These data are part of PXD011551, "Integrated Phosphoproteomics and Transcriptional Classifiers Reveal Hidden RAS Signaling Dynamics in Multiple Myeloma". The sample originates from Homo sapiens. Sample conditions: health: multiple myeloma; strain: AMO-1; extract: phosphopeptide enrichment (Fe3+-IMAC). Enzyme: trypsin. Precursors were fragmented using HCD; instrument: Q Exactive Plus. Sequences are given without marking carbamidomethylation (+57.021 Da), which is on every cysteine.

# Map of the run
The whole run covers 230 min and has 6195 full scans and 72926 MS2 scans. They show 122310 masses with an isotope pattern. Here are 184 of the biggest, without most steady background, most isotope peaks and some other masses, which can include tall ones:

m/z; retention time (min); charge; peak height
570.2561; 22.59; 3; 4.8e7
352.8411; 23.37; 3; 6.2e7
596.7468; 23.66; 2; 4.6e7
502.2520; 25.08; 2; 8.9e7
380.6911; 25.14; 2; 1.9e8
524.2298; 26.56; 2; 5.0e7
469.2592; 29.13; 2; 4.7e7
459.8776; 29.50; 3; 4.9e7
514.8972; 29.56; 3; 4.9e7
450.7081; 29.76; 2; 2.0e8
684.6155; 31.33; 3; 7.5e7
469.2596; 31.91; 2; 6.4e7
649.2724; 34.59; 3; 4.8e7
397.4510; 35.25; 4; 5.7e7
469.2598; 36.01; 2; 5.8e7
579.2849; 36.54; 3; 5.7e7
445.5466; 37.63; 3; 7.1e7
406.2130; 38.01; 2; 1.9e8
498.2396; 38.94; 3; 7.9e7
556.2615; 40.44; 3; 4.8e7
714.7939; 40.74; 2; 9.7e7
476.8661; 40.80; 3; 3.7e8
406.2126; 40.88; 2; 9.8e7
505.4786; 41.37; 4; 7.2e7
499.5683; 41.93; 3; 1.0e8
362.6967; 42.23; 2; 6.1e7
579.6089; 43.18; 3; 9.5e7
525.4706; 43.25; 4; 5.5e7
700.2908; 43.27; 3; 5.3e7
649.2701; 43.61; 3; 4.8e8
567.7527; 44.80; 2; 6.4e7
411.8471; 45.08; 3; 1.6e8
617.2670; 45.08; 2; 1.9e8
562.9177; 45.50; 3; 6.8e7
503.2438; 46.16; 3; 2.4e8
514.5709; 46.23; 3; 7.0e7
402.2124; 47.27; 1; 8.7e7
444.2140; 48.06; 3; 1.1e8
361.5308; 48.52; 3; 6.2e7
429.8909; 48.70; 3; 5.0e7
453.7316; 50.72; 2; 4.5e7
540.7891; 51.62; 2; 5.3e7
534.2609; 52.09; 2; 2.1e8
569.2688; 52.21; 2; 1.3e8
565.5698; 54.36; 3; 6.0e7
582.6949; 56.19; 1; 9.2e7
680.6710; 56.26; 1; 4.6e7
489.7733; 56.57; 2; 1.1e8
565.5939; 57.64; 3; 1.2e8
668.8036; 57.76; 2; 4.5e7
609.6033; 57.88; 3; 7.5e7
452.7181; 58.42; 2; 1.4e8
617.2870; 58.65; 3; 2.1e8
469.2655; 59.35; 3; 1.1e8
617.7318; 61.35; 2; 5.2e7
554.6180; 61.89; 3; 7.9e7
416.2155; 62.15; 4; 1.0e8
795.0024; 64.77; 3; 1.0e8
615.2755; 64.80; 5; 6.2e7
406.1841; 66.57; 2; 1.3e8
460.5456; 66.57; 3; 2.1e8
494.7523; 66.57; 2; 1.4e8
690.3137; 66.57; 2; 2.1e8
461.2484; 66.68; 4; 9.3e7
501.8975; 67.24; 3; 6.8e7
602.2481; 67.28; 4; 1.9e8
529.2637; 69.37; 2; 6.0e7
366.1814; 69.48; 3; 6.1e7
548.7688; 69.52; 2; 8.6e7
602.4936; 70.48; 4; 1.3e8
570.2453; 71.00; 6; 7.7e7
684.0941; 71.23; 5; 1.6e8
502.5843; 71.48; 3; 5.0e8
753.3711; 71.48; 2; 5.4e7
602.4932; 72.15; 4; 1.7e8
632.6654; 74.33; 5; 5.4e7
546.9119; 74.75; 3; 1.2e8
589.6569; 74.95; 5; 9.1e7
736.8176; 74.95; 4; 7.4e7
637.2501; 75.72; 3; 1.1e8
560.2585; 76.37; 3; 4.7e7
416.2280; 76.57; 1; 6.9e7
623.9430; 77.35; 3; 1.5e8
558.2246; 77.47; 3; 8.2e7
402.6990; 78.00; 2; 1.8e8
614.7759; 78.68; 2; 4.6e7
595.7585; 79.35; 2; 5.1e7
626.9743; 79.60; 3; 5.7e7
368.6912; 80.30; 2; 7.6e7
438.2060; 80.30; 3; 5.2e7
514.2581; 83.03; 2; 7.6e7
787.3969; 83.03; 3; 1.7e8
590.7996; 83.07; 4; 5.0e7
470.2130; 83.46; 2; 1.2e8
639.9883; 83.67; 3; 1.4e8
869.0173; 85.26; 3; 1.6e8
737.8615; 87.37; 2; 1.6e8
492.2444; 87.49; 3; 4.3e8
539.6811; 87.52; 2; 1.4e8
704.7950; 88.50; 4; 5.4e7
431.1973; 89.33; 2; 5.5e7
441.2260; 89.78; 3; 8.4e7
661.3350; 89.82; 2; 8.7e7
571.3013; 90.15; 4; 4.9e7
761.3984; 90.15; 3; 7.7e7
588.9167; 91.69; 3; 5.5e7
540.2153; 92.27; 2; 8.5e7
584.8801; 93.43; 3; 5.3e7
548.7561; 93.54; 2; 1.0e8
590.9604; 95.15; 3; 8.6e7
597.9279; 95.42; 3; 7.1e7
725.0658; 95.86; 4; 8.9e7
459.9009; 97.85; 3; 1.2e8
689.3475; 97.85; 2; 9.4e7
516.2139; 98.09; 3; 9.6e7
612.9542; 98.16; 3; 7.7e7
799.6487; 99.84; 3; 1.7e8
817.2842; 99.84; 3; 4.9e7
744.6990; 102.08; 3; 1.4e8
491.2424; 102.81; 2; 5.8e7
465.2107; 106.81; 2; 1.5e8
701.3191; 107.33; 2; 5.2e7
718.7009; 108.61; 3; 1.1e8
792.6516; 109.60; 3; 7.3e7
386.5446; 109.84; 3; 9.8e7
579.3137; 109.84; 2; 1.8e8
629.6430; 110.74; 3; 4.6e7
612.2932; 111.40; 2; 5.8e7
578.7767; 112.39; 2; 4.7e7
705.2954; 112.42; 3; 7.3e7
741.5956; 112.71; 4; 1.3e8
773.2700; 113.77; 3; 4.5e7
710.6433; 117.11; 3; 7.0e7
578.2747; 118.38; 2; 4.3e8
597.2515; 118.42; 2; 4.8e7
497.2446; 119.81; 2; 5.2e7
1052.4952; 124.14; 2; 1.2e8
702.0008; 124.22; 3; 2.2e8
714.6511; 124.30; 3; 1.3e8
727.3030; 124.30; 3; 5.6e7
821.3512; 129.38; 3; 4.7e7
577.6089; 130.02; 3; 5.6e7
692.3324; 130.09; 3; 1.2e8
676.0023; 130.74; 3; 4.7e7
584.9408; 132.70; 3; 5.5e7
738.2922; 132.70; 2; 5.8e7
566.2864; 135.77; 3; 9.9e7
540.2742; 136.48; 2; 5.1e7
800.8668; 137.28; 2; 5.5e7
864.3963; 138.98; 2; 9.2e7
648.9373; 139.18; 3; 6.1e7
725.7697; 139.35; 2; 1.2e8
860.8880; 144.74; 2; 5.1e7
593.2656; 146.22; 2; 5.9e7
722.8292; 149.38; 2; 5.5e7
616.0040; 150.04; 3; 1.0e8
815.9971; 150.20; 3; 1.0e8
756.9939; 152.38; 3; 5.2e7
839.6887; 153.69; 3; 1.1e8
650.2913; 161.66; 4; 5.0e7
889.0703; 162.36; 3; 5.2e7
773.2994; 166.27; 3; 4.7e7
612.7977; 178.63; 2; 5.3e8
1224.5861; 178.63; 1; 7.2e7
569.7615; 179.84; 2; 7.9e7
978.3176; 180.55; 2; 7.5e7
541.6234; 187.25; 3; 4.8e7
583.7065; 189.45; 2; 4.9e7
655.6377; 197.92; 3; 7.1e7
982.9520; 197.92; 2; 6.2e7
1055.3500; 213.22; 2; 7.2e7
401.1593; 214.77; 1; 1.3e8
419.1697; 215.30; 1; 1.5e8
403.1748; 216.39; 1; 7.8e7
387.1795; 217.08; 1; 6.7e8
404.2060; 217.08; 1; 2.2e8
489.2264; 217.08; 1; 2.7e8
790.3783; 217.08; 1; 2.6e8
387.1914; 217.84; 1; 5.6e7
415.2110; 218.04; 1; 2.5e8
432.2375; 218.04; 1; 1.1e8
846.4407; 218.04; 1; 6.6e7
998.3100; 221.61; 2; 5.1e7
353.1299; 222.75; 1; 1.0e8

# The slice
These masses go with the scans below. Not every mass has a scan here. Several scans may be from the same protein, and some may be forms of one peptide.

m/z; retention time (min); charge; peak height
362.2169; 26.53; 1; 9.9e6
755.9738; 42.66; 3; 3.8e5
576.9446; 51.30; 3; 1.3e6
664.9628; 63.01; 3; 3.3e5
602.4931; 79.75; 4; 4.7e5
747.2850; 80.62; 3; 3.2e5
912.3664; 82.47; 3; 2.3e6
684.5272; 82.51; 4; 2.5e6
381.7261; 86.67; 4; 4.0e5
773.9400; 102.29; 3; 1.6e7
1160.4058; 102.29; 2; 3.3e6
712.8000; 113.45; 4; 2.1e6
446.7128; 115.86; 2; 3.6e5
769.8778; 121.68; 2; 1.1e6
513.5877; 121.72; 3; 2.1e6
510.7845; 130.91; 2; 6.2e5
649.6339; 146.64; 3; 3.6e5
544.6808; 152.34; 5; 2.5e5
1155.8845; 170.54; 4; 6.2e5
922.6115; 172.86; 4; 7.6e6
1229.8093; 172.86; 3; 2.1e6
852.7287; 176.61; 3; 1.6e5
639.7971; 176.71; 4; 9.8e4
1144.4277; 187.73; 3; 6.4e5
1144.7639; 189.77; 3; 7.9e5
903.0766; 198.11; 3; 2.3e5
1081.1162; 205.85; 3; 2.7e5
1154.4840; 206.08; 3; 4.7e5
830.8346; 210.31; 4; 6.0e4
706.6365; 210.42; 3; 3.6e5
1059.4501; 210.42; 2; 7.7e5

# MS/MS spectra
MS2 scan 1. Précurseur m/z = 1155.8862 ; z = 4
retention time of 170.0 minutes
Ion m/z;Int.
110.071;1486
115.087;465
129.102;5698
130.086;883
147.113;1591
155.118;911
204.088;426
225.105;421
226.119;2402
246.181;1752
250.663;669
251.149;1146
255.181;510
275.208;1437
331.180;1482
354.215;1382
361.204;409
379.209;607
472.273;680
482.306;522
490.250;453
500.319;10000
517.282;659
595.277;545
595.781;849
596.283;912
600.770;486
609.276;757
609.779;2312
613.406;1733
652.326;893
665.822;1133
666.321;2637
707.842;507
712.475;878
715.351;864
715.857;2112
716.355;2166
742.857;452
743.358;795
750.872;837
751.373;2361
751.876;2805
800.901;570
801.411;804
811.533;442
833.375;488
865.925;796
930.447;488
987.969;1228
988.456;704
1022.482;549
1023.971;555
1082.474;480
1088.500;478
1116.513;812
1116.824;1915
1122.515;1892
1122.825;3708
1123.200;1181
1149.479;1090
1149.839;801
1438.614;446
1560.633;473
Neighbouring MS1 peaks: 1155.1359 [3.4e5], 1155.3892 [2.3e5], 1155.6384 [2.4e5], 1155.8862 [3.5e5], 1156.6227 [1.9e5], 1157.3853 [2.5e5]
Peptide call: not identified

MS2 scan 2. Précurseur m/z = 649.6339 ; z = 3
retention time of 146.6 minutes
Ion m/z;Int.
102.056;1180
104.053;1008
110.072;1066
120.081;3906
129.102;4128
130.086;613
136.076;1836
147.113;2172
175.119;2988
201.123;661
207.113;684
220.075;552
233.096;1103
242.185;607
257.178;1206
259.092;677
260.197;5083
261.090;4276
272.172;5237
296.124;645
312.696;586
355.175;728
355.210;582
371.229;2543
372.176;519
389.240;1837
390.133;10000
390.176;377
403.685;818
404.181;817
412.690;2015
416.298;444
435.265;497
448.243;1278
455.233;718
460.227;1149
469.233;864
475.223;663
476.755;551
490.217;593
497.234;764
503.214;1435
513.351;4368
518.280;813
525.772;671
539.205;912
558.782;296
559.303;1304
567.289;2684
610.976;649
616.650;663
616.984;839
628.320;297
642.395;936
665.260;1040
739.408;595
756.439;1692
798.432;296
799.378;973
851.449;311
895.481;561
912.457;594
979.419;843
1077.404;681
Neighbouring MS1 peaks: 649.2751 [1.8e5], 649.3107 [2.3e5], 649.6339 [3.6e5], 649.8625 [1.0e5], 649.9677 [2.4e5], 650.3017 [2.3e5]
Peptide call: KMENPHSLLTMPDT(+79.97)PR (probable, 90%)
From: SLAM family member 7 (SLAMF7, Q9NQ25)
Peaks accounted for: 175.119 = y1 | 272.172 = y2 | 665.260 = y5 | 412.690 = b7^2+ | 469.233 = b8^2+ | 525.772 = b9^2+ | 355.210 = y3-H3PO4 | 567.289 = y5-H3PO4 | 799.378 = y7-H3PO4 | 912.457 = y8-H3PO4 | 403.685 = b7-H2O^2+ | 404.181 = b7-NH3^2+ | 460.227 = b8-H2O^2+ | 102.056 = immonium E | 104.053 = immonium M | 110.072 = immonium H

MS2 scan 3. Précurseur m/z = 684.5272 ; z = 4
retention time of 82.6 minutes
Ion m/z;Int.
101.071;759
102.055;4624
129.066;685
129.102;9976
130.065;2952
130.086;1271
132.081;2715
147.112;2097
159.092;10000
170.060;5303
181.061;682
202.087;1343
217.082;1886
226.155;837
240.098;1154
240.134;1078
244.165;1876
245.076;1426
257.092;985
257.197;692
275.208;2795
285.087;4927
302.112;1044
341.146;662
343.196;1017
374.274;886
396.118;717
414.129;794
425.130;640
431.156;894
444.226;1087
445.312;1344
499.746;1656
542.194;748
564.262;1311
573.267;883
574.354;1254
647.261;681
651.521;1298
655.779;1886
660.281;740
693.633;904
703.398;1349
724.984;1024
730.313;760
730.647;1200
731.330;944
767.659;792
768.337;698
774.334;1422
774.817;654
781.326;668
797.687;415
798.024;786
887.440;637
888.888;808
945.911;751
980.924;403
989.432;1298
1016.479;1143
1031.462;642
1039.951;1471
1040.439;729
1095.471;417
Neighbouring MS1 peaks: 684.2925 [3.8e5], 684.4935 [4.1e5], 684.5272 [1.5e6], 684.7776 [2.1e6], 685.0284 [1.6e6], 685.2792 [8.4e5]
Peptide call: WDEQTSNTKGDDDEES(+79.97)DEEAVKK (confident, 99%)
From: U4/U6 small nuclear ribonucleoprotein Prp3 (PRPF3, O43395)
Peaks accounted for: 147.112 = y1 | 275.208 = y2 | 374.274 = y3 | 445.312 = y4 | 574.354 = y5 | 703.398 = y6 | 302.112 = b2 | 431.156 = b3 | 129.102 = y1-H2O | 130.086 = y1-NH3 | 257.197 = y2-H2O | 343.196 = y6-H2O^2+ | 887.440 = y8-H3PO4 | 444.226 = y8-H3PO4^2+ | 1016.479 = y9-H3PO4 | 573.267 = y10-H3PO4^2+ | 888.888 = y16-H3PO4^2+ | 945.911 = y17-H3PO4^2+ | 989.432 = y18-H3PO4^2+ | 1039.951 = y19-H3PO4^2+ | 542.194 = b4-NH3 | 101.071 = immonium Q | 102.055 = immonium E | 159.092 = immonium W

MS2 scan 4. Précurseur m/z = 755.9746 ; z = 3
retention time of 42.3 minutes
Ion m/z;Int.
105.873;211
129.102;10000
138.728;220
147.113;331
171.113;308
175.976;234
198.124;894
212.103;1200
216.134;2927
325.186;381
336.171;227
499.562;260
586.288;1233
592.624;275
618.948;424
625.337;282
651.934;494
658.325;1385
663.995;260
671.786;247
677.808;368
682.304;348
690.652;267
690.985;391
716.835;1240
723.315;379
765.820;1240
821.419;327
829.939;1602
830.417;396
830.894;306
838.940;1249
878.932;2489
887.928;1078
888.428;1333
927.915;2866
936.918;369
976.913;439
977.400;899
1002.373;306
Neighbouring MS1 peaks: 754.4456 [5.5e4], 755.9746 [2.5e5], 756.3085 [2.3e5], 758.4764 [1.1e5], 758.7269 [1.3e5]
Peptide call: KSLEGTKNNMDENMDES(+79.97)DK as its M+1 isotope (unlikely, 35%); else KS(+79.97)LEGTKNNMDENMDESDK as its M+1 isotope (unlikely, 5%)
Too few site-determining ions to place the modification firmly.
From: Nucleosome-remodeling factor subunit BPTF (BPTF, Q12830), if the peptide is right
Fragments explained for the leading candidate: 147.113 = y1 | 216.134 = b2 | 1002.373 = b17^2+ | 129.102 = y1-H2O | 198.124 = b2-H2O

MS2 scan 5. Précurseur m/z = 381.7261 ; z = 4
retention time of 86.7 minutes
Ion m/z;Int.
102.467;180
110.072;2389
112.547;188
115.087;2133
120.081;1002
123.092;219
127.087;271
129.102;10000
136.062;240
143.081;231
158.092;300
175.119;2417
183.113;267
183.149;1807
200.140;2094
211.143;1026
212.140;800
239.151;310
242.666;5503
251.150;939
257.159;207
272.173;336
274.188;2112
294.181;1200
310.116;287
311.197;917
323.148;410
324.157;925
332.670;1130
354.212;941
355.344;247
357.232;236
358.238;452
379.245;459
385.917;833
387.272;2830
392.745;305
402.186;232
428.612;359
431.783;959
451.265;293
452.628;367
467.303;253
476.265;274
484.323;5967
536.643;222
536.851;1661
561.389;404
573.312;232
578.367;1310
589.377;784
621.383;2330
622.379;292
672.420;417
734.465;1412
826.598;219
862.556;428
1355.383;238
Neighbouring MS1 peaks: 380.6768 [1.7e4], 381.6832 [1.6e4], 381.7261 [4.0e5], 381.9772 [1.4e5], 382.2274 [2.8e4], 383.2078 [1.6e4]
Peptide call: AAKT(+79.97)PLKIHPLVR (confident, 99%)
From: Metastasis-associated protein MTA2 (MTA2, O94776)
Peaks accounted for: 175.119 = y1 | 274.188 = y2 | 387.272 = y3 | 484.323 = y4 | 242.666 = y4^2+ | 621.383 = y5 | 311.197 = y5^2+ | 734.465 = y6 | 862.556 = y7 | 431.783 = y7^2+ | 536.851 = y9^2+ | 358.238 = y9^3+ | 143.081 = b2 | 158.092 = y1-NH3 | 257.159 = y2-NH3 | 467.303 = y4-NH3 | 578.367 = y10-H3PO4^2+ | 127.087 = b3-H2O^2+ | 354.212 = b4-H3PO4 | 451.265 = b5-H3PO4 | 323.148 = b6-NH3^2+ | 115.087 = a2 | 357.232 = p-H3PO4^4+ | 183.149 = int. PL-CO | 200.140 = int. AK | 211.143 = int. PL | 251.150 = int. IH | 310.116 = int. KT(+79.97) | 379.245 = int. KIH | 589.377 = int. PLKIH | 110.072 = immonium H

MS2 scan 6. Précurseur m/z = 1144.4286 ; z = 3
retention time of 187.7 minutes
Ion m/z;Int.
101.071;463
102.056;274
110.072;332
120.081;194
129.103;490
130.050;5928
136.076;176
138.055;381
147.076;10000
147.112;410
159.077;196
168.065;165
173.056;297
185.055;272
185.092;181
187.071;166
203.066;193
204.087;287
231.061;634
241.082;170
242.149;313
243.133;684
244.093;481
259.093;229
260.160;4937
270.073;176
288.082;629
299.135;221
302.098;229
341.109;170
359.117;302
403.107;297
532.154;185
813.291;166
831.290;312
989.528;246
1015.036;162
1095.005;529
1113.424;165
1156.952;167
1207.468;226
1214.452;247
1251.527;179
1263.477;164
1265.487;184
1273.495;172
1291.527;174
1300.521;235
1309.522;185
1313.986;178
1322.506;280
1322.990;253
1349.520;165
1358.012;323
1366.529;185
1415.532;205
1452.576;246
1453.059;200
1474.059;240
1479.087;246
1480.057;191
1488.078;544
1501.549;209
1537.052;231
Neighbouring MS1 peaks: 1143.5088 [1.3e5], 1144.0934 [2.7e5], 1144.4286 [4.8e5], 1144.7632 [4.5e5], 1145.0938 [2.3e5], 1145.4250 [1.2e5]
Peptide call: DDGDEEGLLTHS(+79.97)EEELEHS(+79.97)QDTDADDGALQ as its M+1 isotope (possible, 45%); else DDGDEEGLLT(+79.97)HSEEELEHS(+79.97)QDTDADDGALQ as its M+1 isotope (unlikely, 35%); else DDGDEEGLLT(+79.97)HS(+79.97)EEELEHSQDTDADDGALQ as its M+1 isotope (unlikely, 10%)
Too few site-determining ions to place the modification firmly.
From: RNA-binding protein Raly (RALY, Q9UKM9)
Fragments explained for the leading candidate: 147.076 = y1 | 260.160 = y2 | 231.061 = b2 | 288.082 = b3 | 403.107 = b4 | 532.154 = b5 | 831.290 = b8 | 1313.986 = b22^2+ | 130.050 = y1-NH3 | 242.149 = y2-H2O | 243.133 = y2-NH3 | 270.073 = b3-H2O | 813.291 = b8-H2O | 1251.527 = b12-H3PO4 | 1156.952 = b20-H3PO4^2+ | 1214.452 = b21-H3PO4^2+ | 1322.506 = b23-H3PO4^2+ | 1358.012 = b24-H3PO4^2+ | 1415.532 = b25-H3PO4^2+ | 1501.549 = b27-H3PO4^2+ | 1537.052 = b28-H3PO4^2+ | 203.066 = a2 | 159.077 = int. EG-CO | 173.056 = int. DG | 187.071 = int. EG | 241.082 = int. EE-H2O | 244.093 = int. QD | 259.093 = int. EE | 302.098 = int. GDE | 359.117 = int. ADDG | 101.071 = immonium Q | 102.056 = immonium E | 110.072 = immonium H

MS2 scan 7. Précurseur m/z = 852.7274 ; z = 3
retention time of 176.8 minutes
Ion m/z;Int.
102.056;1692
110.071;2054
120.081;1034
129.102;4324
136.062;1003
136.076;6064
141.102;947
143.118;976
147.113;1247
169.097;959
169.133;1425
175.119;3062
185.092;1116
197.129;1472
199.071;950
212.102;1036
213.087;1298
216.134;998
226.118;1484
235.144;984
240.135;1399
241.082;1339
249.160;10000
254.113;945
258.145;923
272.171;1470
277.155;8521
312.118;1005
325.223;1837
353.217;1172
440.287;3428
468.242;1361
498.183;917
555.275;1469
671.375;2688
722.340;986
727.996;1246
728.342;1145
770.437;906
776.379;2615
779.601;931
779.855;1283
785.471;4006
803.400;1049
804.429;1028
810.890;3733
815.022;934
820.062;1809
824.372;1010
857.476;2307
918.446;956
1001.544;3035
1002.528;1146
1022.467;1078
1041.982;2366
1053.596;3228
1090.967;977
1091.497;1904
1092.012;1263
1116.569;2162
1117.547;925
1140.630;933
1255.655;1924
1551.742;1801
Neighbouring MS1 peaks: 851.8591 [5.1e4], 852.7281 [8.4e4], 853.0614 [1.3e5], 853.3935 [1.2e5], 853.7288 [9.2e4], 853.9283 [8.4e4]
Peptide call: LYVSCSKS(+79.97)PNSHDSEPWTLLR (probable, 85%)
From: Calmodulin-regulated spectrin-associated protein 1 (CAMSAP1, Q5T5Y3)
Peaks accounted for: 175.119 = y1 | 785.471 = y6 | 1001.544 = y8 | 1116.569 = y9 | 1551.742 = y13 | 776.379 = y13^2+ | 1090.967 = y18^2+ | 277.155 = b2 | 810.890 = y14-H3PO4^2+ | 918.446 = y16-H3PO4^2+ | 1041.982 = y18-H3PO4^2+ | 249.160 = a2 | 820.062 = p-H3PO4^3+ | 212.102 = int. PN | 216.134 = int. SK | 102.056 = immonium E | 110.071 = immonium H | 136.076 = immonium Y

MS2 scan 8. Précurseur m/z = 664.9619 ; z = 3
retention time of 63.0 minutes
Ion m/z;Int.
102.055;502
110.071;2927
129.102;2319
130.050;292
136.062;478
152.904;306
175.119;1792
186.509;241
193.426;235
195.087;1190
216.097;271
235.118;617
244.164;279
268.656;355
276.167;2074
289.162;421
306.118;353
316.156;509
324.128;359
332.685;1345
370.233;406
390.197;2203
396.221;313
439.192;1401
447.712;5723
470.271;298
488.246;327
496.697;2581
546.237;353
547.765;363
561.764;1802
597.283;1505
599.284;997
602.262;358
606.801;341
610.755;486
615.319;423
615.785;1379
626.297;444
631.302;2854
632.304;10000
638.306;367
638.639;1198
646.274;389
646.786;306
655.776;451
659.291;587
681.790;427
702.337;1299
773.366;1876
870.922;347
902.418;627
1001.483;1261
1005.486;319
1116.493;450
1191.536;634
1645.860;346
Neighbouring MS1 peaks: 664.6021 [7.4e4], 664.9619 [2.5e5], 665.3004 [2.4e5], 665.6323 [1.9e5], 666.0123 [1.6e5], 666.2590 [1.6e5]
Peptide call: GRRPS(+79.97)QDDVEAAPEETR (confident, 99%)
From: ATP-dependent DNA helicase Q4 (RECQL4, O94761)
Peaks accounted for: 175.119 = y1 | 276.167 = y2 | 631.302 = y5 | 316.156 = y5^2+ | 702.337 = y6 | 773.366 = y7 | 902.418 = y8 | 1001.483 = y9 | 370.233 = b3 | 439.192 = b7^2+ | 496.697 = b8^2+ | 546.237 = b9^2+ | 610.755 = b10^2+ | 646.274 = b11^2+ | 681.790 = b12^2+ | 268.656 = b5-H3PO4^2+ | 332.685 = b6-H3PO4^2+ | 390.197 = b7-H3PO4^2+ | 447.712 = b8-H3PO4^2+ | 561.764 = b10-H3PO4^2+ | 597.283 = b11-H3PO4^2+ | 632.304 = p-H3PO4^3+ | 659.291 = p-NH3^3+ | 102.055 = immonium E

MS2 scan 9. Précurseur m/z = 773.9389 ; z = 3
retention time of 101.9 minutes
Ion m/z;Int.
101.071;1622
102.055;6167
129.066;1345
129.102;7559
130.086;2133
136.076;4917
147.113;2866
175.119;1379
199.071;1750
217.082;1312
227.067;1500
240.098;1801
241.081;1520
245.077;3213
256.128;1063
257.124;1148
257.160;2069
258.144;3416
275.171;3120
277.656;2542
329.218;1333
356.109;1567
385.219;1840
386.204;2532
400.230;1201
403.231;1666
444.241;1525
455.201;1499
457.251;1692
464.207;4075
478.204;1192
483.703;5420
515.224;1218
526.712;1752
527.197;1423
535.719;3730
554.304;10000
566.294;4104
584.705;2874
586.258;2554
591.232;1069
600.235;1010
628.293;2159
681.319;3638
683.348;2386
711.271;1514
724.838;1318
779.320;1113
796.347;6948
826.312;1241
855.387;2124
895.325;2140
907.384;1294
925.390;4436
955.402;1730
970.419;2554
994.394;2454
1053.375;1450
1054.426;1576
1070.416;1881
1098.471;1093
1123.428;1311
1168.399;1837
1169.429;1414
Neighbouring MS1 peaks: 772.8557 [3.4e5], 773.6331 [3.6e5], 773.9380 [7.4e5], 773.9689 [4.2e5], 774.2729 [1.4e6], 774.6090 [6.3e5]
Peptide call: KSLDS(+79.97)DES(+79.97)EDEEDDYQQK (confident, 98%)
From: 28 kDa heat- and acid-stable phosphoprotein (PDAP1, Q13442)
Peaks accounted for: 147.113 = y1 | 275.171 = y2 | 403.231 = y3 | 566.294 = y4 | 681.319 = y5 | 796.347 = y6 | 925.390 = y7 | 1054.426 = y8 | 329.218 = b3 | 444.241 = b4 | 129.102 = y1-H2O | 130.086 = y1-NH3 | 257.160 = y2-H2O | 258.144 = y2-NH3 | 385.219 = y3-H2O | 386.204 = y3-NH3 | 779.320 = y6-NH3 | 907.384 = y7-H2O | 628.293 = b6-H3PO4 | 1053.375 = b9-H3PO4 | 527.197 = b9-H3PO4^2+ | 1168.399 = b10-H3PO4 | 584.705 = b10-H3PO4^2+ | 101.071 = immonium Q | 102.055 = immonium E | 136.076 = immonium Y

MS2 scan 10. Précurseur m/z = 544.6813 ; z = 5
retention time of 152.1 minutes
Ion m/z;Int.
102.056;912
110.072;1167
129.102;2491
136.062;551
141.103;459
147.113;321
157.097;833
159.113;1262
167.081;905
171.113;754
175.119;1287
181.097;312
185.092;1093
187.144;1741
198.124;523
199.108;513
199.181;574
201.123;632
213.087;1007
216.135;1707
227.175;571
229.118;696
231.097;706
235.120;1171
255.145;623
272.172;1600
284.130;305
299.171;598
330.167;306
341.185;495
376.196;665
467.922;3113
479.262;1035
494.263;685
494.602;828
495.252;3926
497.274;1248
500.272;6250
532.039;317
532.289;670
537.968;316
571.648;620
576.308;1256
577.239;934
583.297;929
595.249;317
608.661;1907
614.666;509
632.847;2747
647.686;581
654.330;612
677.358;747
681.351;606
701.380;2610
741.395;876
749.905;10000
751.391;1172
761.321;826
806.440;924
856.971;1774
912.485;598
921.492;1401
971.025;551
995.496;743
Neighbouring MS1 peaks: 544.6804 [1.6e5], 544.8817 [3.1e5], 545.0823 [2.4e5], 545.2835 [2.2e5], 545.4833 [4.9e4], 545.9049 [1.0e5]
Peptide call: SKT(+79.97)PTPSVETLPHLRPFPASSHPR (probable, 85%); else SKTPT(+79.97)PSVETLPHLRPFPASSHPR (unlikely, 10%)
Too few site-determining ions to place the modification firmly.
From: Calmodulin-regulated spectrin-associated protein 1 (CAMSAP1, Q5T5Y3)
Fragments explained for the leading candidate: 175.119 = y1 | 272.172 = y2 | 583.297 = y5 | 654.330 = y6 | 751.391 = y7 | 376.196 = y7^2+ | 995.496 = y9 | 576.308 = y10^2+ | 632.847 = y11^2+ | 701.380 = y12^2+ | 467.922 = y12^3+ | 749.905 = y13^2+ | 500.272 = y13^3+ | 806.440 = y14^2+ | 537.968 = y14^3+ | 856.971 = y15^2+ | 571.648 = y15^3+ | 921.492 = y16^2+ | 614.666 = y16^3+ | 971.025 = y17^2+ | 647.686 = y17^3+ | 216.135 = b2 | 595.249 = b5 | 255.145 = y2-NH3 | 741.395 = y13-NH3^2+ | 912.485 = y16-H2O^2+ | 198.124 = b2-H2O | 199.108 = b2-NH3 | 299.171 = b3-H3PO4 | 497.274 = b5-H3PO4 | 577.239 = b5-H2O | 681.351 = b7-H3PO4 | 761.321 = b7-H2O | 341.185 = b7-H3PO4^2+ | 157.097 = int. PS-CO | 167.081 = int. PS-H2O | 185.092 = int. PS | 201.123 = int. VE-CO | 213.087 = int. ET-H2O | 229.118 = int. VE | 231.097 = int. ET | 235.120 = int. PH | 330.167 = int. VET | 102.056 = immonium E | 110.072 = immonium H

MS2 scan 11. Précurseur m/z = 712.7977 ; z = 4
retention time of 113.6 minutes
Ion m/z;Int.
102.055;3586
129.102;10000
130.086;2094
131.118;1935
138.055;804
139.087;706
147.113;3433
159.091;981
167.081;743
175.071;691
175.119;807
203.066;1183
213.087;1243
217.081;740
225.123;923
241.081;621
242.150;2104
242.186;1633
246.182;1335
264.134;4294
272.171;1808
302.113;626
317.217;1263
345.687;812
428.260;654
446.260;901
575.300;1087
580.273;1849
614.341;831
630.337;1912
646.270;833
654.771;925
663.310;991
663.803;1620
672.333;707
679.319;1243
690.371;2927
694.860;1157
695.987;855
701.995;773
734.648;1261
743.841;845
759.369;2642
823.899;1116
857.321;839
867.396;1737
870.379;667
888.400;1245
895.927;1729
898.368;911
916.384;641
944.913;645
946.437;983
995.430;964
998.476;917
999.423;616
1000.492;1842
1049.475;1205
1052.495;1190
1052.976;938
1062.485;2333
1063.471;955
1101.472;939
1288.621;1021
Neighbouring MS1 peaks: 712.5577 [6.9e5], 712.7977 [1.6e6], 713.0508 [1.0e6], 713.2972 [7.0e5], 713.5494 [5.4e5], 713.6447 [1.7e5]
Peptide call: IKWDEQTSNTKGDDDEES(+79.97)DEEAVK (likely, 80%)
From: U4/U6 small nuclear ribonucleoprotein Prp3 (PRPF3, O43395), if the peptide is right
Peaks accounted for: 147.113 = y1 | 246.182 = y2 | 317.217 = y3 | 446.260 = y4 | 575.300 = y5 | 857.321 = y7 | 242.186 = b2 | 428.260 = b3 | 672.333 = b5 | 867.396 = b15^2+ | 129.102 = y1-H2O | 130.086 = y1-NH3 | 888.400 = y8-H3PO4 | 743.841 = b13-NH3^2+ | 102.055 = immonium E | 159.091 = immonium W

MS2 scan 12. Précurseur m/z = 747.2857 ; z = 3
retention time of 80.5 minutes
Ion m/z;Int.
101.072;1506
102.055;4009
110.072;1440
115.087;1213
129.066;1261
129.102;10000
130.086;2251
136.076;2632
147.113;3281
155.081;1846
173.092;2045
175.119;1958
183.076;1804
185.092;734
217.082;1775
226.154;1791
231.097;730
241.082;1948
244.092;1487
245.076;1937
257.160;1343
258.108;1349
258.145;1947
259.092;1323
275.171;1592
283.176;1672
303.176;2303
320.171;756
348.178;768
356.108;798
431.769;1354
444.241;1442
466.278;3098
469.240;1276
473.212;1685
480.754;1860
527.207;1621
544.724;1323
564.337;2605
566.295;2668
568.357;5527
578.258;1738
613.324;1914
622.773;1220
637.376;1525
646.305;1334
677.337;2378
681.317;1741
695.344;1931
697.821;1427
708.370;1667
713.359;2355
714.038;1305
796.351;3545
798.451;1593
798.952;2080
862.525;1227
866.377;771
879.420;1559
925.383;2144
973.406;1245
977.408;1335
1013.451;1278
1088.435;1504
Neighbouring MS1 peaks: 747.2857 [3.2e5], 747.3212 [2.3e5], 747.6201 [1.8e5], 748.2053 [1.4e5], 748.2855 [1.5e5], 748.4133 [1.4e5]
Relative to scan 9, the neutral mass is about 79.96 Da lighter. The peaks in common include scan 9's b4, y1, y2, y4, y5, y6 and y7.
Peptide call: KSLDSDES(+79.97)EDEEDDYQQK (probable, 90%); else KSLDS(+79.97)DESEDEEDDYQQK (unlikely, 5%)
Too few site-determining ions to place the modification firmly.
From: 28 kDa heat- and acid-stable phosphoprotein (PDAP1, Q13442)
Fragments explained for the leading candidate: 147.113 = y1 | 275.171 = y2 | 566.295 = y4 | 681.317 = y5 | 796.351 = y6 | 925.383 = y7 | 444.241 = b4 | 646.305 = b6 | 129.102 = y1-H2O | 130.086 = y1-NH3 | 257.160 = y2-H2O | 258.145 = y2-NH3 | 973.406 = b9-H3PO4 | 1088.435 = b10-H3PO4 | 544.724 = b10-H3PO4^2+ | 101.072 = immonium Q | 102.055 = immonium E | 136.076 = immonium Y

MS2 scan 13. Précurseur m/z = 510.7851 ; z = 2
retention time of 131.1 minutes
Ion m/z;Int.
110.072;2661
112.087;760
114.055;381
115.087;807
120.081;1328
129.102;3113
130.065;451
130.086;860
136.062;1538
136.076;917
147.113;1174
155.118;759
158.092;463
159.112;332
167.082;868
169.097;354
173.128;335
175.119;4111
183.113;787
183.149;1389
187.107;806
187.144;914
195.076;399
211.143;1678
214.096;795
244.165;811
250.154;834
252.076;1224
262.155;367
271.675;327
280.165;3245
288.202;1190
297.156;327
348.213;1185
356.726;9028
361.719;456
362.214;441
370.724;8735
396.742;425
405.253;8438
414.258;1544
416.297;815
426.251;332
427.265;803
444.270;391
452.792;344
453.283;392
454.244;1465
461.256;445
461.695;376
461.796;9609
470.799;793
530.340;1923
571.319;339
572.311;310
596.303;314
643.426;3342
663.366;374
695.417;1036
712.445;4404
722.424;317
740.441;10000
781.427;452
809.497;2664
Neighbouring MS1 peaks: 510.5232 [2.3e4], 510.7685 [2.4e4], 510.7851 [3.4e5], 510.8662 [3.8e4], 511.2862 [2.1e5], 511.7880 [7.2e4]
Peptide call: LPS(+79.97)LNKLR (confident, 99%)
From: Acidic leucine-rich nuclear phosphoprotein 32 family member E (ANP32E, Q9BTT0)
Peaks accounted for: 175.119 = y1 | 288.202 = y2 | 416.297 = y3 | 530.340 = y4 | 643.426 = y5 | 454.244 = y7^2+ | 211.143 = b2 | 158.092 = y1-NH3 | 712.445 = y6-H3PO4 | 356.726 = y6-H3PO4^2+ | 809.497 = y7-H3PO4 | 405.253 = y7-H3PO4^2+ | 280.165 = b3-H3PO4 | 183.149 = a2 | 461.796 = p-H3PO4^2+ | 112.087 = immonium R-NH3

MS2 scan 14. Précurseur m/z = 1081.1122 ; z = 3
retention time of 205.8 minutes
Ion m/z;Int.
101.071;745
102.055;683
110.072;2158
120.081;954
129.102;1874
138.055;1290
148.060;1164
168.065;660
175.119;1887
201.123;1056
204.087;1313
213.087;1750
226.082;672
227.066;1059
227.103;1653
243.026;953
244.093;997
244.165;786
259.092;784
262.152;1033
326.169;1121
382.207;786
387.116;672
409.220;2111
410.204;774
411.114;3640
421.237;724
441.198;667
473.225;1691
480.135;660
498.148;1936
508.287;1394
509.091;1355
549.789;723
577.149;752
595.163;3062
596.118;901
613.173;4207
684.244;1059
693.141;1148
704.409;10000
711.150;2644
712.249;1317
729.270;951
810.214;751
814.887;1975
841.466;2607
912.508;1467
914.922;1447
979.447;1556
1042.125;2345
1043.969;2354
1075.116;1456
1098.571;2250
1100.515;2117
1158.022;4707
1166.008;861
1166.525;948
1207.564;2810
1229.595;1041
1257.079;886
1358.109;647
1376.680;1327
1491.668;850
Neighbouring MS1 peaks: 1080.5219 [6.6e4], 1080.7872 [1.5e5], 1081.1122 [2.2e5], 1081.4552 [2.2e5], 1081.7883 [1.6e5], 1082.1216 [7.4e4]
Peptide call: QDS(+79.97)DSDVVDIEEAEHDFMGEAHPVVFSR as its M+1 isotope (probable, 85%); else QDSDS(+79.97)DVVDIEEAEHDFMGEAHPVVFSR as its M+1 isotope (unlikely, 5%)
Too few site-determining ions to place the modification firmly.
From: Calmodulin-regulated spectrin-associated protein 1 (CAMSAP1, Q5T5Y3)
Fragments explained for the leading candidate: 175.119 = y1 | 262.152 = y2 | 409.220 = y3 | 508.287 = y4 | 704.409 = y6 | 841.466 = y7 | 421.237 = y7^2+ | 912.508 = y8 | 1098.571 = y10 | 549.789 = y10^2+ | 1229.595 = y11 | 1376.680 = y12 | 814.887 = y14^2+ | 914.922 = y16^2+ | 979.447 = y17^2+ | 1043.969 = y18^2+ | 1100.515 = y19^2+ | 1158.022 = y20^2+ | 1207.564 = y21^2+ | 1257.079 = y22^2+ | 1358.109 = y24^2+ | 244.093 = b2 | 226.082 = b2-H2O | 227.066 = b2-NH3 | 509.091 = b4-NH3 | 596.118 = b5-NH3 | 711.150 = b6-NH3 | 729.270 = b7-H3PO4 | 810.214 = b7-NH3 | 101.071 = a1 | 1075.116 = p-NH3^3+ | 259.092 = int. EE | 102.055 = immonium E | 110.072 = immonium H | 120.081 = immonium F

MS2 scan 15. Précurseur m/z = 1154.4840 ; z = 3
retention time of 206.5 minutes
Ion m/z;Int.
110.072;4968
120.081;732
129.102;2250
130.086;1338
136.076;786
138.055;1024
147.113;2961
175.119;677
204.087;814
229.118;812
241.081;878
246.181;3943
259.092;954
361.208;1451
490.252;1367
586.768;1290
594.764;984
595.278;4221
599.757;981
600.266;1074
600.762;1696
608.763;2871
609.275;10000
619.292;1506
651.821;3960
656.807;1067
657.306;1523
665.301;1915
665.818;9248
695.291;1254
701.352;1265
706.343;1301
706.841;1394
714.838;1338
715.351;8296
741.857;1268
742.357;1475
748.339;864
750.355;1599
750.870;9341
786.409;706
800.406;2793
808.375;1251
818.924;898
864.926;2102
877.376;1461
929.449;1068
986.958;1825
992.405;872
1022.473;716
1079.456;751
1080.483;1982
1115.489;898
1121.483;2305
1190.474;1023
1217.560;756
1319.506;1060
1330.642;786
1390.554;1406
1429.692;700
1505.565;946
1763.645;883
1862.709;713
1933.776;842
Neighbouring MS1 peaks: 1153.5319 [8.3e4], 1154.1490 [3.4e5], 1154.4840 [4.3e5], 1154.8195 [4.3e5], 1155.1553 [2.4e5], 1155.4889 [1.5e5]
Peptide call: not identified

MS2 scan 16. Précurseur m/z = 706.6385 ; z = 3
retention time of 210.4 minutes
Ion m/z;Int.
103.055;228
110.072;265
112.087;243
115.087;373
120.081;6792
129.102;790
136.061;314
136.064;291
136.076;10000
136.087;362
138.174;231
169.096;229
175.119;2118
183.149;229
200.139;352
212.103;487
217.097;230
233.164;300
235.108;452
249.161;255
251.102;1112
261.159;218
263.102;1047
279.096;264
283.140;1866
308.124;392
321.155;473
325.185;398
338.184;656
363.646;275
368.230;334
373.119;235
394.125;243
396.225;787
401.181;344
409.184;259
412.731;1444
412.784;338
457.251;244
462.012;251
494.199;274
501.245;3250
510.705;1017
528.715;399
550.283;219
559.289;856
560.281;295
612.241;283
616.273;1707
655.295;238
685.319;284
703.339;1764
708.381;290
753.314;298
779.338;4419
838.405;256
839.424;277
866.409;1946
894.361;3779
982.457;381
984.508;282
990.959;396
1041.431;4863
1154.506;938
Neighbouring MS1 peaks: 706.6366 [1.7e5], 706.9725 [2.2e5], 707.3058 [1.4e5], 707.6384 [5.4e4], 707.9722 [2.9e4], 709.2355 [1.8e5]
Peptide call: AAS(+79.97)AIYSGYIFDYDYYR (confident, 98%)
From: RNA-binding protein Raly (RALY, Q9UKM9)
Peaks accounted for: 175.119 = y1 | 338.184 = y2 | 501.245 = y3 | 616.273 = y4 | 779.338 = y5 | 894.361 = y6 | 1041.431 = y7 | 1154.506 = y8 | 494.199 = b5 | 321.155 = y2-NH3 | 212.103 = b3-H3PO4 | 283.140 = b4-H3PO4 | 396.225 = b5-H3PO4 | 559.289 = b6-H3PO4 | 703.339 = b8-H3PO4 | 866.409 = b9-H3PO4 | 115.087 = a2 | 233.164 = int. IF-CO | 235.108 = int. FD-CO | 251.102 = int. YS | 261.159 = int. IF | 263.102 = int. FD | 279.096 = int. DY | 308.124 = int. YSG | 394.125 = int. DYD | 112.087 = immonium R-NH3 | 120.081 = immonium F | 136.076 = immonium Y

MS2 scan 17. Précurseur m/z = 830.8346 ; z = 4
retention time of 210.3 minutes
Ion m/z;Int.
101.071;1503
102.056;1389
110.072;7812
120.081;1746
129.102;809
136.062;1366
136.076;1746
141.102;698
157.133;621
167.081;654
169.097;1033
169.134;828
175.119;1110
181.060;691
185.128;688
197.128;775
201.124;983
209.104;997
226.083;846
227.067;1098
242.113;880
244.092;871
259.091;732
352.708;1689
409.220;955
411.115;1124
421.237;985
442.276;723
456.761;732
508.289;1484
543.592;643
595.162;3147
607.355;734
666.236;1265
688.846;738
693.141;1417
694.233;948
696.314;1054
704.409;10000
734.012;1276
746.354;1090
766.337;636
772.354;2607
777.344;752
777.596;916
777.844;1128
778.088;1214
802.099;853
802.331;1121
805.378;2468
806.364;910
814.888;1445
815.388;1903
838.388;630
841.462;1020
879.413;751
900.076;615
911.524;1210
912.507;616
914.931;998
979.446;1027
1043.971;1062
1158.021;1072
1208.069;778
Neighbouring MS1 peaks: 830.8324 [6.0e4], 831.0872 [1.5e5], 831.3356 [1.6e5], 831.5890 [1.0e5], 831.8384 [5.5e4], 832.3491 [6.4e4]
Peptide call: QDS(+79.97)DS(+79.97)DVVDIEEAEHDFMGEAHPVVFSR (confident, 99%)
From: Calmodulin-regulated spectrin-associated protein 1 (CAMSAP1, Q5T5Y3)
Peaks accounted for: 175.119 = y1 | 409.220 = y3 | 508.289 = y4 | 607.355 = y5 | 704.409 = y6 | 352.708 = y6^2+ | 841.462 = y7 | 421.237 = y7^2+ | 912.507 = y8 | 456.761 = y8^2+ | 688.846 = y12^2+ | 746.354 = y13^2+ | 814.888 = y14^2+ | 543.592 = y14^3+ | 879.413 = y15^2+ | 914.931 = y16^2+ | 979.446 = y17^2+ | 1043.971 = y18^2+ | 696.314 = y18^3+ | 734.012 = y19^3+ | 1158.021 = y20^2+ | 772.354 = y20^3+ | 805.378 = y21^3+ | 838.388 = y22^3+ | 244.092 = b2 | 806.364 = y14-NH3^2+ | 226.083 = b2-H2O | 227.067 = b2-NH3 | 101.071 = a1 | 169.134 = int. PV-CO | 197.128 = int. PV | 209.104 = int. AH | 259.091 = int. EE | 102.056 = immonium E | 110.072 = immonium H | 120.081 = immonium F | 815.388 = y14^2+ iso1

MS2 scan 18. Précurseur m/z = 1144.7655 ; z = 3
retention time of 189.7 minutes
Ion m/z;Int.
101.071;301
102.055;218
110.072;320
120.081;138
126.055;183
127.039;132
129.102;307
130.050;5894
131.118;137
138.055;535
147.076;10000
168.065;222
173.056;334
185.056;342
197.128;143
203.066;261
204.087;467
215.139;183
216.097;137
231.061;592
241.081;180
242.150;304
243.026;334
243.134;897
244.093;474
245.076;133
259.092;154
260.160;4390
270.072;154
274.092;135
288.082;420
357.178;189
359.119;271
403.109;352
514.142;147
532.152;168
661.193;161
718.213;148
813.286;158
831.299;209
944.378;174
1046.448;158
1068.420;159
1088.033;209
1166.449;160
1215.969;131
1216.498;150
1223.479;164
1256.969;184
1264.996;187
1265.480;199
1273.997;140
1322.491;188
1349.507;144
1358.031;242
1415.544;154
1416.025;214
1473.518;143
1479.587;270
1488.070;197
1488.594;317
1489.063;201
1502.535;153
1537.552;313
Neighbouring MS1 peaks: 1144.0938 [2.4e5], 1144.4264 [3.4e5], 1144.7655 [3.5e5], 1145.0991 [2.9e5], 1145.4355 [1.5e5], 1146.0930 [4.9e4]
Peptide call: DDGDEEGLLTHS(+79.97)EEELEHS(+79.97)QDTDADDGALQ as its M+2 isotope (unlikely, 20%); else DDGDEEGLLT(+79.97)HSEEELEHS(+79.97)QDTDADDGALQ as its M+2 isotope (unlikely, 20%); else DDGDEEGLLTHS(+79.97)EEELEHSQDT(+79.97)DADDGALQ as its M+2 isotope (unlikely, 15%); else DDGDEEGLLT(+79.97)HSEEELEHSQDT(+79.97)DADDGALQ as its M+2 isotope (unlikely, 15%)
Too few site-determining ions to place the modification firmly.
From: RNA-binding protein Raly (RALY, Q9UKM9), if the peptide is right
Fragments explained for the leading candidate: 147.076 = y1 | 260.160 = y2 | 231.061 = b2 | 288.082 = b3 | 403.109 = b4 | 532.152 = b5 | 661.193 = b6 | 718.213 = b7 | 831.299 = b8 | 944.378 = b9 | 130.050 = y1-NH3 | 242.150 = y2-H2O | 243.134 = y2-NH3 | 270.072 = b3-H2O | 514.142 = b5-H2O | 813.286 = b8-H2O | 1322.491 = b23-H3PO4^2+ | 203.066 = a2 | 173.056 = int. DG | 197.128 = int. LT-H2O | 215.139 = int. LT | 216.097 = int. QD-CO | 241.081 = int. EE-H2O | 244.093 = int. QD | 245.076 = int. DE | 259.092 = int. EE | 357.178 = int. DGAL | 359.119 = int. ADDG | 101.071 = immonium Q | 102.055 = immonium E | 110.072 = immonium H

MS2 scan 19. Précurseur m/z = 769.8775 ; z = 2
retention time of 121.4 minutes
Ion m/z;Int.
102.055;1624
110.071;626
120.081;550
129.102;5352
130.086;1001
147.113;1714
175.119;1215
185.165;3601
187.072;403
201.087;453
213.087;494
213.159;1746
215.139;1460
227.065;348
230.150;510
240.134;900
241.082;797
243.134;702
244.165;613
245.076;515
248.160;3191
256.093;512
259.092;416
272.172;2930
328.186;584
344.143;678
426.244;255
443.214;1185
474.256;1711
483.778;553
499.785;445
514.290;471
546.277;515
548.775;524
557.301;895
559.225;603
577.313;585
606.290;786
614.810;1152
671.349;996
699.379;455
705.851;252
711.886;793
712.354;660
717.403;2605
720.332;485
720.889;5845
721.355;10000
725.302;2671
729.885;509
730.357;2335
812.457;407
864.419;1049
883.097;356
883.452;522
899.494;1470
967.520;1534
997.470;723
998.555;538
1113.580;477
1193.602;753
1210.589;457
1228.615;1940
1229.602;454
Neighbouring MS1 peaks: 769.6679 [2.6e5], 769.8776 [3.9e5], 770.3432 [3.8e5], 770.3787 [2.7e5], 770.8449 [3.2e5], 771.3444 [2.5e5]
Peptide call: VLDDVSIRS(+79.97)PETK (confident, 99%)
From: Nucleosome-remodeling factor subunit BPTF (BPTF, Q12830)
Peaks accounted for: 147.113 = y1 | 248.160 = y2 | 474.256 = y4 | 997.470 = y8 | 548.775 = y9^2+ | 606.290 = y10^2+ | 213.159 = b2 | 328.186 = b3 | 443.214 = b4 | 129.102 = y1-H2O | 130.086 = y1-NH3 | 230.150 = y2-H2O | 699.379 = y6-H3PO4 | 812.457 = y7-H3PO4 | 899.494 = y8-H3PO4 | 998.555 = y9-H3PO4 | 499.785 = y9-H3PO4^2+ | 1113.580 = y10-H3PO4 | 557.301 = y10-H3PO4^2+ | 1228.615 = y11-H3PO4 | 614.810 = y11-H3PO4^2+ | 671.349 = y12-H3PO4^2+ | 967.520 = b9-H3PO4 | 185.165 = a2 | 720.889 = p-H3PO4^2+ | 344.143 = int. LDD | 102.055 = immonium E

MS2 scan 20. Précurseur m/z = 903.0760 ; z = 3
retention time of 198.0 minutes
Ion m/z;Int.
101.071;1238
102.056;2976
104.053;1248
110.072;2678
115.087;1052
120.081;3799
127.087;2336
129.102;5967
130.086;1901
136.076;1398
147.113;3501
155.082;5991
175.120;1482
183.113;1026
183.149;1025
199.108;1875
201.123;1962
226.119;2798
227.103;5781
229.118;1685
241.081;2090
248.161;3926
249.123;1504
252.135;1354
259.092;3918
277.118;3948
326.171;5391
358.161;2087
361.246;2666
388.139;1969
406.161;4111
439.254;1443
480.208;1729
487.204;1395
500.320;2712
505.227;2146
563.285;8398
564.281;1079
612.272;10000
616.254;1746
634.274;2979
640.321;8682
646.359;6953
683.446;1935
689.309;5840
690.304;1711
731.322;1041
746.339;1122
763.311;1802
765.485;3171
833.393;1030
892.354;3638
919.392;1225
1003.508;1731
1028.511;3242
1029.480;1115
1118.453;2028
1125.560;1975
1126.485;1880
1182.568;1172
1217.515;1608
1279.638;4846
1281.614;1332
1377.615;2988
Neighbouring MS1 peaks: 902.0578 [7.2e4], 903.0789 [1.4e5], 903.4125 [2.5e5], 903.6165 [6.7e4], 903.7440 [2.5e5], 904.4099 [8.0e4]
Peptide call: FEEVEEEPEVIPGPPSES(+79.97)PGMLTK (probable, 90%); else FEEVEEEPEVIPGPPS(+79.97)ESPGMLTK (unlikely, 10%)
Too few site-determining ions to place the modification firmly.
From: U4/U6 small nuclear ribonucleoprotein Prp3 (PRPF3, O43395)
Fragments explained for the leading candidate: 147.113 = y1 | 248.161 = y2 | 361.246 = y3 | 646.359 = y6 | 1126.485 = y10 | 612.272 = y11^2+ | 1377.615 = y13 | 689.309 = y13^2+ | 277.118 = b2 | 406.161 = b3 | 505.227 = b4 | 634.274 = b5 | 763.311 = b6 | 892.354 = b7 | 1118.453 = b9 | 1217.515 = b10 | 129.102 = y1-H2O | 130.086 = y1-NH3 | 1028.511 = y10-H3PO4 | 1125.560 = y11-H3PO4 | 563.285 = y11-H3PO4^2+ | 1279.638 = y13-H3PO4 | 640.321 = y13-H3PO4^2+ | 249.123 = a2 | 127.087 = int. PG-CO | 155.082 = int. PG | 199.108 = int. EP-CO | 201.123 = int. EV-CO | 227.103 = int. EP | 229.118 = int. EV | 241.081 = int. EE-H2O | 252.135 = int. PGP | 259.092 = int. EE | 326.171 = int. PEV | 358.161 = int. EEV | 439.254 = int. PEVI | 487.204 = int. EEVE | 102.056 = immonium E | 104.053 = immonium M | 120.081 = immonium F

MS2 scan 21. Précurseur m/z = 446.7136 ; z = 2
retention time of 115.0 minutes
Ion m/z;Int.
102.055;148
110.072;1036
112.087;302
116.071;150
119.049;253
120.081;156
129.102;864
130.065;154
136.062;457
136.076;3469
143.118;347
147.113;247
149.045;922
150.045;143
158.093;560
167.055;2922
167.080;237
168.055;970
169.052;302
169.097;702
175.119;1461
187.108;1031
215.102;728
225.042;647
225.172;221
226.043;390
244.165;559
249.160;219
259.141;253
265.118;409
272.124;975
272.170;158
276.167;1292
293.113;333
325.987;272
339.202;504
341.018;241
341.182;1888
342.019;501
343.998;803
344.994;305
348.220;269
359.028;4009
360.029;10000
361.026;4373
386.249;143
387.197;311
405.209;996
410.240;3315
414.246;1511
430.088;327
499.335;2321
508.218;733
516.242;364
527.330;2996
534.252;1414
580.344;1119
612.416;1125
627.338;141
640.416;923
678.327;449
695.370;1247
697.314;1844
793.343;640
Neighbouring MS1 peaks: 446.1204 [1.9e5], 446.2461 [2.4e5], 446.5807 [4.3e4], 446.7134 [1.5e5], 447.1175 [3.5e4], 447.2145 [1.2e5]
Peptide call: VDGLPS(+79.97)PK (confident, 99%)
From: Transcription factor E2F2 (E2F2, Q14209)
Peaks accounted for: 147.113 = y1 | 244.165 = y2 | 508.218 = y4 | 678.327 = y6 | 793.343 = y7 | 215.102 = b2 | 272.124 = b3 | 129.102 = y1-H2O | 410.240 = y4-H3PO4 | 580.344 = y6-H3PO4 | 695.370 = y7-H3PO4 | 187.108 = a2

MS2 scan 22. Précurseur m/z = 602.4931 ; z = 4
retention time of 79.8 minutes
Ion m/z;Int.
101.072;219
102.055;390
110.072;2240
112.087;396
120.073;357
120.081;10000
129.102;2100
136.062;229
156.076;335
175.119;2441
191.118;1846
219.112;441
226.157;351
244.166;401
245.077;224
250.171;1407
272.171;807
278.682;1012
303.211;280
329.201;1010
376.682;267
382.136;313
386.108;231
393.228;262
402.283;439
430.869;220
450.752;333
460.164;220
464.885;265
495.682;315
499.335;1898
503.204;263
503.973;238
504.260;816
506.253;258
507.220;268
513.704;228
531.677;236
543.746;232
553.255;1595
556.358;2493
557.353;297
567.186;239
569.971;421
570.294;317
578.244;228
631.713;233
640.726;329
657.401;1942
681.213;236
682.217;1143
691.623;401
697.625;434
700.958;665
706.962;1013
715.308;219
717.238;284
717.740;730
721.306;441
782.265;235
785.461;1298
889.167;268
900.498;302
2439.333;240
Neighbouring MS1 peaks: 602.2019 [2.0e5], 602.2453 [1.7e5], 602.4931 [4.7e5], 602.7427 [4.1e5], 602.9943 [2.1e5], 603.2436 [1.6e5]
Peptide call: unknown

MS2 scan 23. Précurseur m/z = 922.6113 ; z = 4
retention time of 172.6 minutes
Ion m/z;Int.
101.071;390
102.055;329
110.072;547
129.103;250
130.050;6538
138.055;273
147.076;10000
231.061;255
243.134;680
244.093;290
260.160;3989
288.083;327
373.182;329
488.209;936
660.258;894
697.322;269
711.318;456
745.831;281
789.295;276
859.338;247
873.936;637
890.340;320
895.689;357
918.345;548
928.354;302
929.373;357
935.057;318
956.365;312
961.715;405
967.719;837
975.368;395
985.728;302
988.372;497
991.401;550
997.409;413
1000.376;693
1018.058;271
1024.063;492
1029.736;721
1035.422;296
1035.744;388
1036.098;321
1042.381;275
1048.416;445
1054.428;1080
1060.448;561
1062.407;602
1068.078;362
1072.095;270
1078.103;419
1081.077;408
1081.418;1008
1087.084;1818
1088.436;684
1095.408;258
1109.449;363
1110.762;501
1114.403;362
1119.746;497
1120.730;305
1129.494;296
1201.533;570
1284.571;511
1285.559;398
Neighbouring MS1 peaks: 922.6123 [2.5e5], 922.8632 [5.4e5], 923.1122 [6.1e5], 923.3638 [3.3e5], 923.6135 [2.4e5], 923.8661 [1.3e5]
Peptide call: TRDDGDEEGLLT(+79.97)HS(+79.97)EEELEHSQDTDADDGALQ (probable, 95%)
From: RNA-binding protein Raly (RALY, Q9UKM9)
Peaks accounted for: 147.076 = y1 | 260.160 = y2 | 1048.416 = y27^3+ | 373.182 = b3 | 488.209 = b4 | 660.258 = b6 | 789.295 = b7 | 918.345 = b8 | 975.368 = b9 | 1088.436 = b10 | 1201.533 = b11 | 928.354 = b23^3+ | 1000.376 = b25^3+ | 1024.063 = b26^3+ | 1062.407 = b27^3+ | 1119.746 = b29^3+ | 130.050 = y1-NH3 | 243.134 = y2-NH3 | 1284.571 = b12-H3PO4 | 711.318 = b13-H3PO4^2+ | 859.338 = b15-H3PO4^2+ | 988.372 = b17-H3PO4^2+ | 1109.449 = b19-H3PO4^2+ | 1060.448 = a10 | 231.061 = int. DD | 244.093 = int. QD | 288.083 = int. DDG | 101.071 = immonium Q | 102.055 = immonium E | 110.072 = immonium H

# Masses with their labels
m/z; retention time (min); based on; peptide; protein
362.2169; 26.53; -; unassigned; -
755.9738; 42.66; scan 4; KSLEGTKNNMDENMDES(+79.97)DK as its M+1 isotope (only a guess); BPTF, if the peptide is right
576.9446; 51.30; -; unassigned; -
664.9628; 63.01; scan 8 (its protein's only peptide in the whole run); GRRPS(+79.97)QDDVEAAPEETR; RECQL4 (rests on one peptide)
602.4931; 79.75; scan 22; unassigned; -
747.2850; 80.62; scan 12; KSLDSDES(+79.97)EDEEDDYQQK (site uncertain); PDAP1
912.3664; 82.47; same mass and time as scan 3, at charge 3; WDEQTSNTKGDDDEES(+79.97)DEEAVKK; PRPF3
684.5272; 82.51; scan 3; WDEQTSNTKGDDDEES(+79.97)DEEAVKK; PRPF3
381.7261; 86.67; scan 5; AAKT(+79.97)PLKIHPLVR; MTA2
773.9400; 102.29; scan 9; KSLDS(+79.97)DES(+79.97)EDEEDDYQQK; PDAP1
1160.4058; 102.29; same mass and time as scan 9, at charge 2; KSLDS(+79.97)DES(+79.97)EDEEDDYQQK; PDAP1
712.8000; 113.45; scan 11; IKWDEQTSNTKGDDDEES(+79.97)DEEAVK (uncertain); PRPF3, if the peptide is right
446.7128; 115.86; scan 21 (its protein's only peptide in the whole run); VDGLPS(+79.97)PK; E2F2 (rests on one peptide)
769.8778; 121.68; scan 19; VLDDVSIRS(+79.97)PETK; BPTF
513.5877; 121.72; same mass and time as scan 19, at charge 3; VLDDVSIRS(+79.97)PETK; BPTF
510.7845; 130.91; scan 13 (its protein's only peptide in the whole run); LPS(+79.97)LNKLR; ANP32E (rests on one peptide)
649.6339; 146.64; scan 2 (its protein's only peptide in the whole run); KMENPHSLLTMPDT(+79.97)PR; SLAMF7 (rests on one peptide)
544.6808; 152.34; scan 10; SKT(+79.97)PTPSVETLPHLRPFPASSHPR (site uncertain); CAMSAP1
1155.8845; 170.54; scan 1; unassigned; -
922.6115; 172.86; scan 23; TRDDGDEEGLLT(+79.97)HS(+79.97)EEELEHSQDTDADDGALQ; RALY
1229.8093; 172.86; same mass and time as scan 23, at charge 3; TRDDGDEEGLLT(+79.97)HS(+79.97)EEELEHSQDTDADDGALQ; RALY
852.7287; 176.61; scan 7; LYVSCSKS(+79.97)PNSHDSEPWTLLR; CAMSAP1
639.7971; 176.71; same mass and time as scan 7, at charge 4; LYVSCSKS(+79.97)PNSHDSEPWTLLR; CAMSAP1
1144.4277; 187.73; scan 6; DDGDEEGLLTHS(+79.97)EEELEHS(+79.97)QDTDADDGALQ as its M+1 isotope (site uncertain); RALY
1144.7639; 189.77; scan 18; DDGDEEGLLTHS(+79.97)EEELEHS(+79.97)QDTDADDGALQ as its M+2 isotope (only a guess); RALY, if the peptide is right
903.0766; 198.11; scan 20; FEEVEEEPEVIPGPPSES(+79.97)PGMLTK (site uncertain); PRPF3
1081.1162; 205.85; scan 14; QDS(+79.97)DSDVVDIEEAEHDFMGEAHPVVFSR as its M+1 isotope (site uncertain); CAMSAP1
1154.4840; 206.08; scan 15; unassigned; -
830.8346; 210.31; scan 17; QDS(+79.97)DS(+79.97)DVVDIEEAEHDFMGEAHPVVFSR; CAMSAP1
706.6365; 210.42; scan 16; AAS(+79.97)AIYSGYIFDYDYYR; RALY
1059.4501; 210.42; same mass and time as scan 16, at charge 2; AAS(+79.97)AIYSGYIFDYDYYR; RALY

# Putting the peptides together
- Scans 3 and 20: 2 peptides of U4/U6 small nuclear ribonucleoprotein Prp3 (PRPF3, O43395). These scans cover residues 116-139 and 604-626 of its 683 residues. Scan 11 may belong here too.
- Scans 6, 16 and 23: 3 peptides of RNA-binding protein Raly (RALY, Q9UKM9). These scans cover residues 104-120 and 275-306 of its 306 residues. Scan 18 may belong here too.
- Scans 7, 10, 14 and 17: 3 peptides of Calmodulin-regulated spectrin-associated protein 1 (CAMSAP1, Q5T5Y3). These scans cover residues 715-763 and 1120-1143 of its 1602 residues.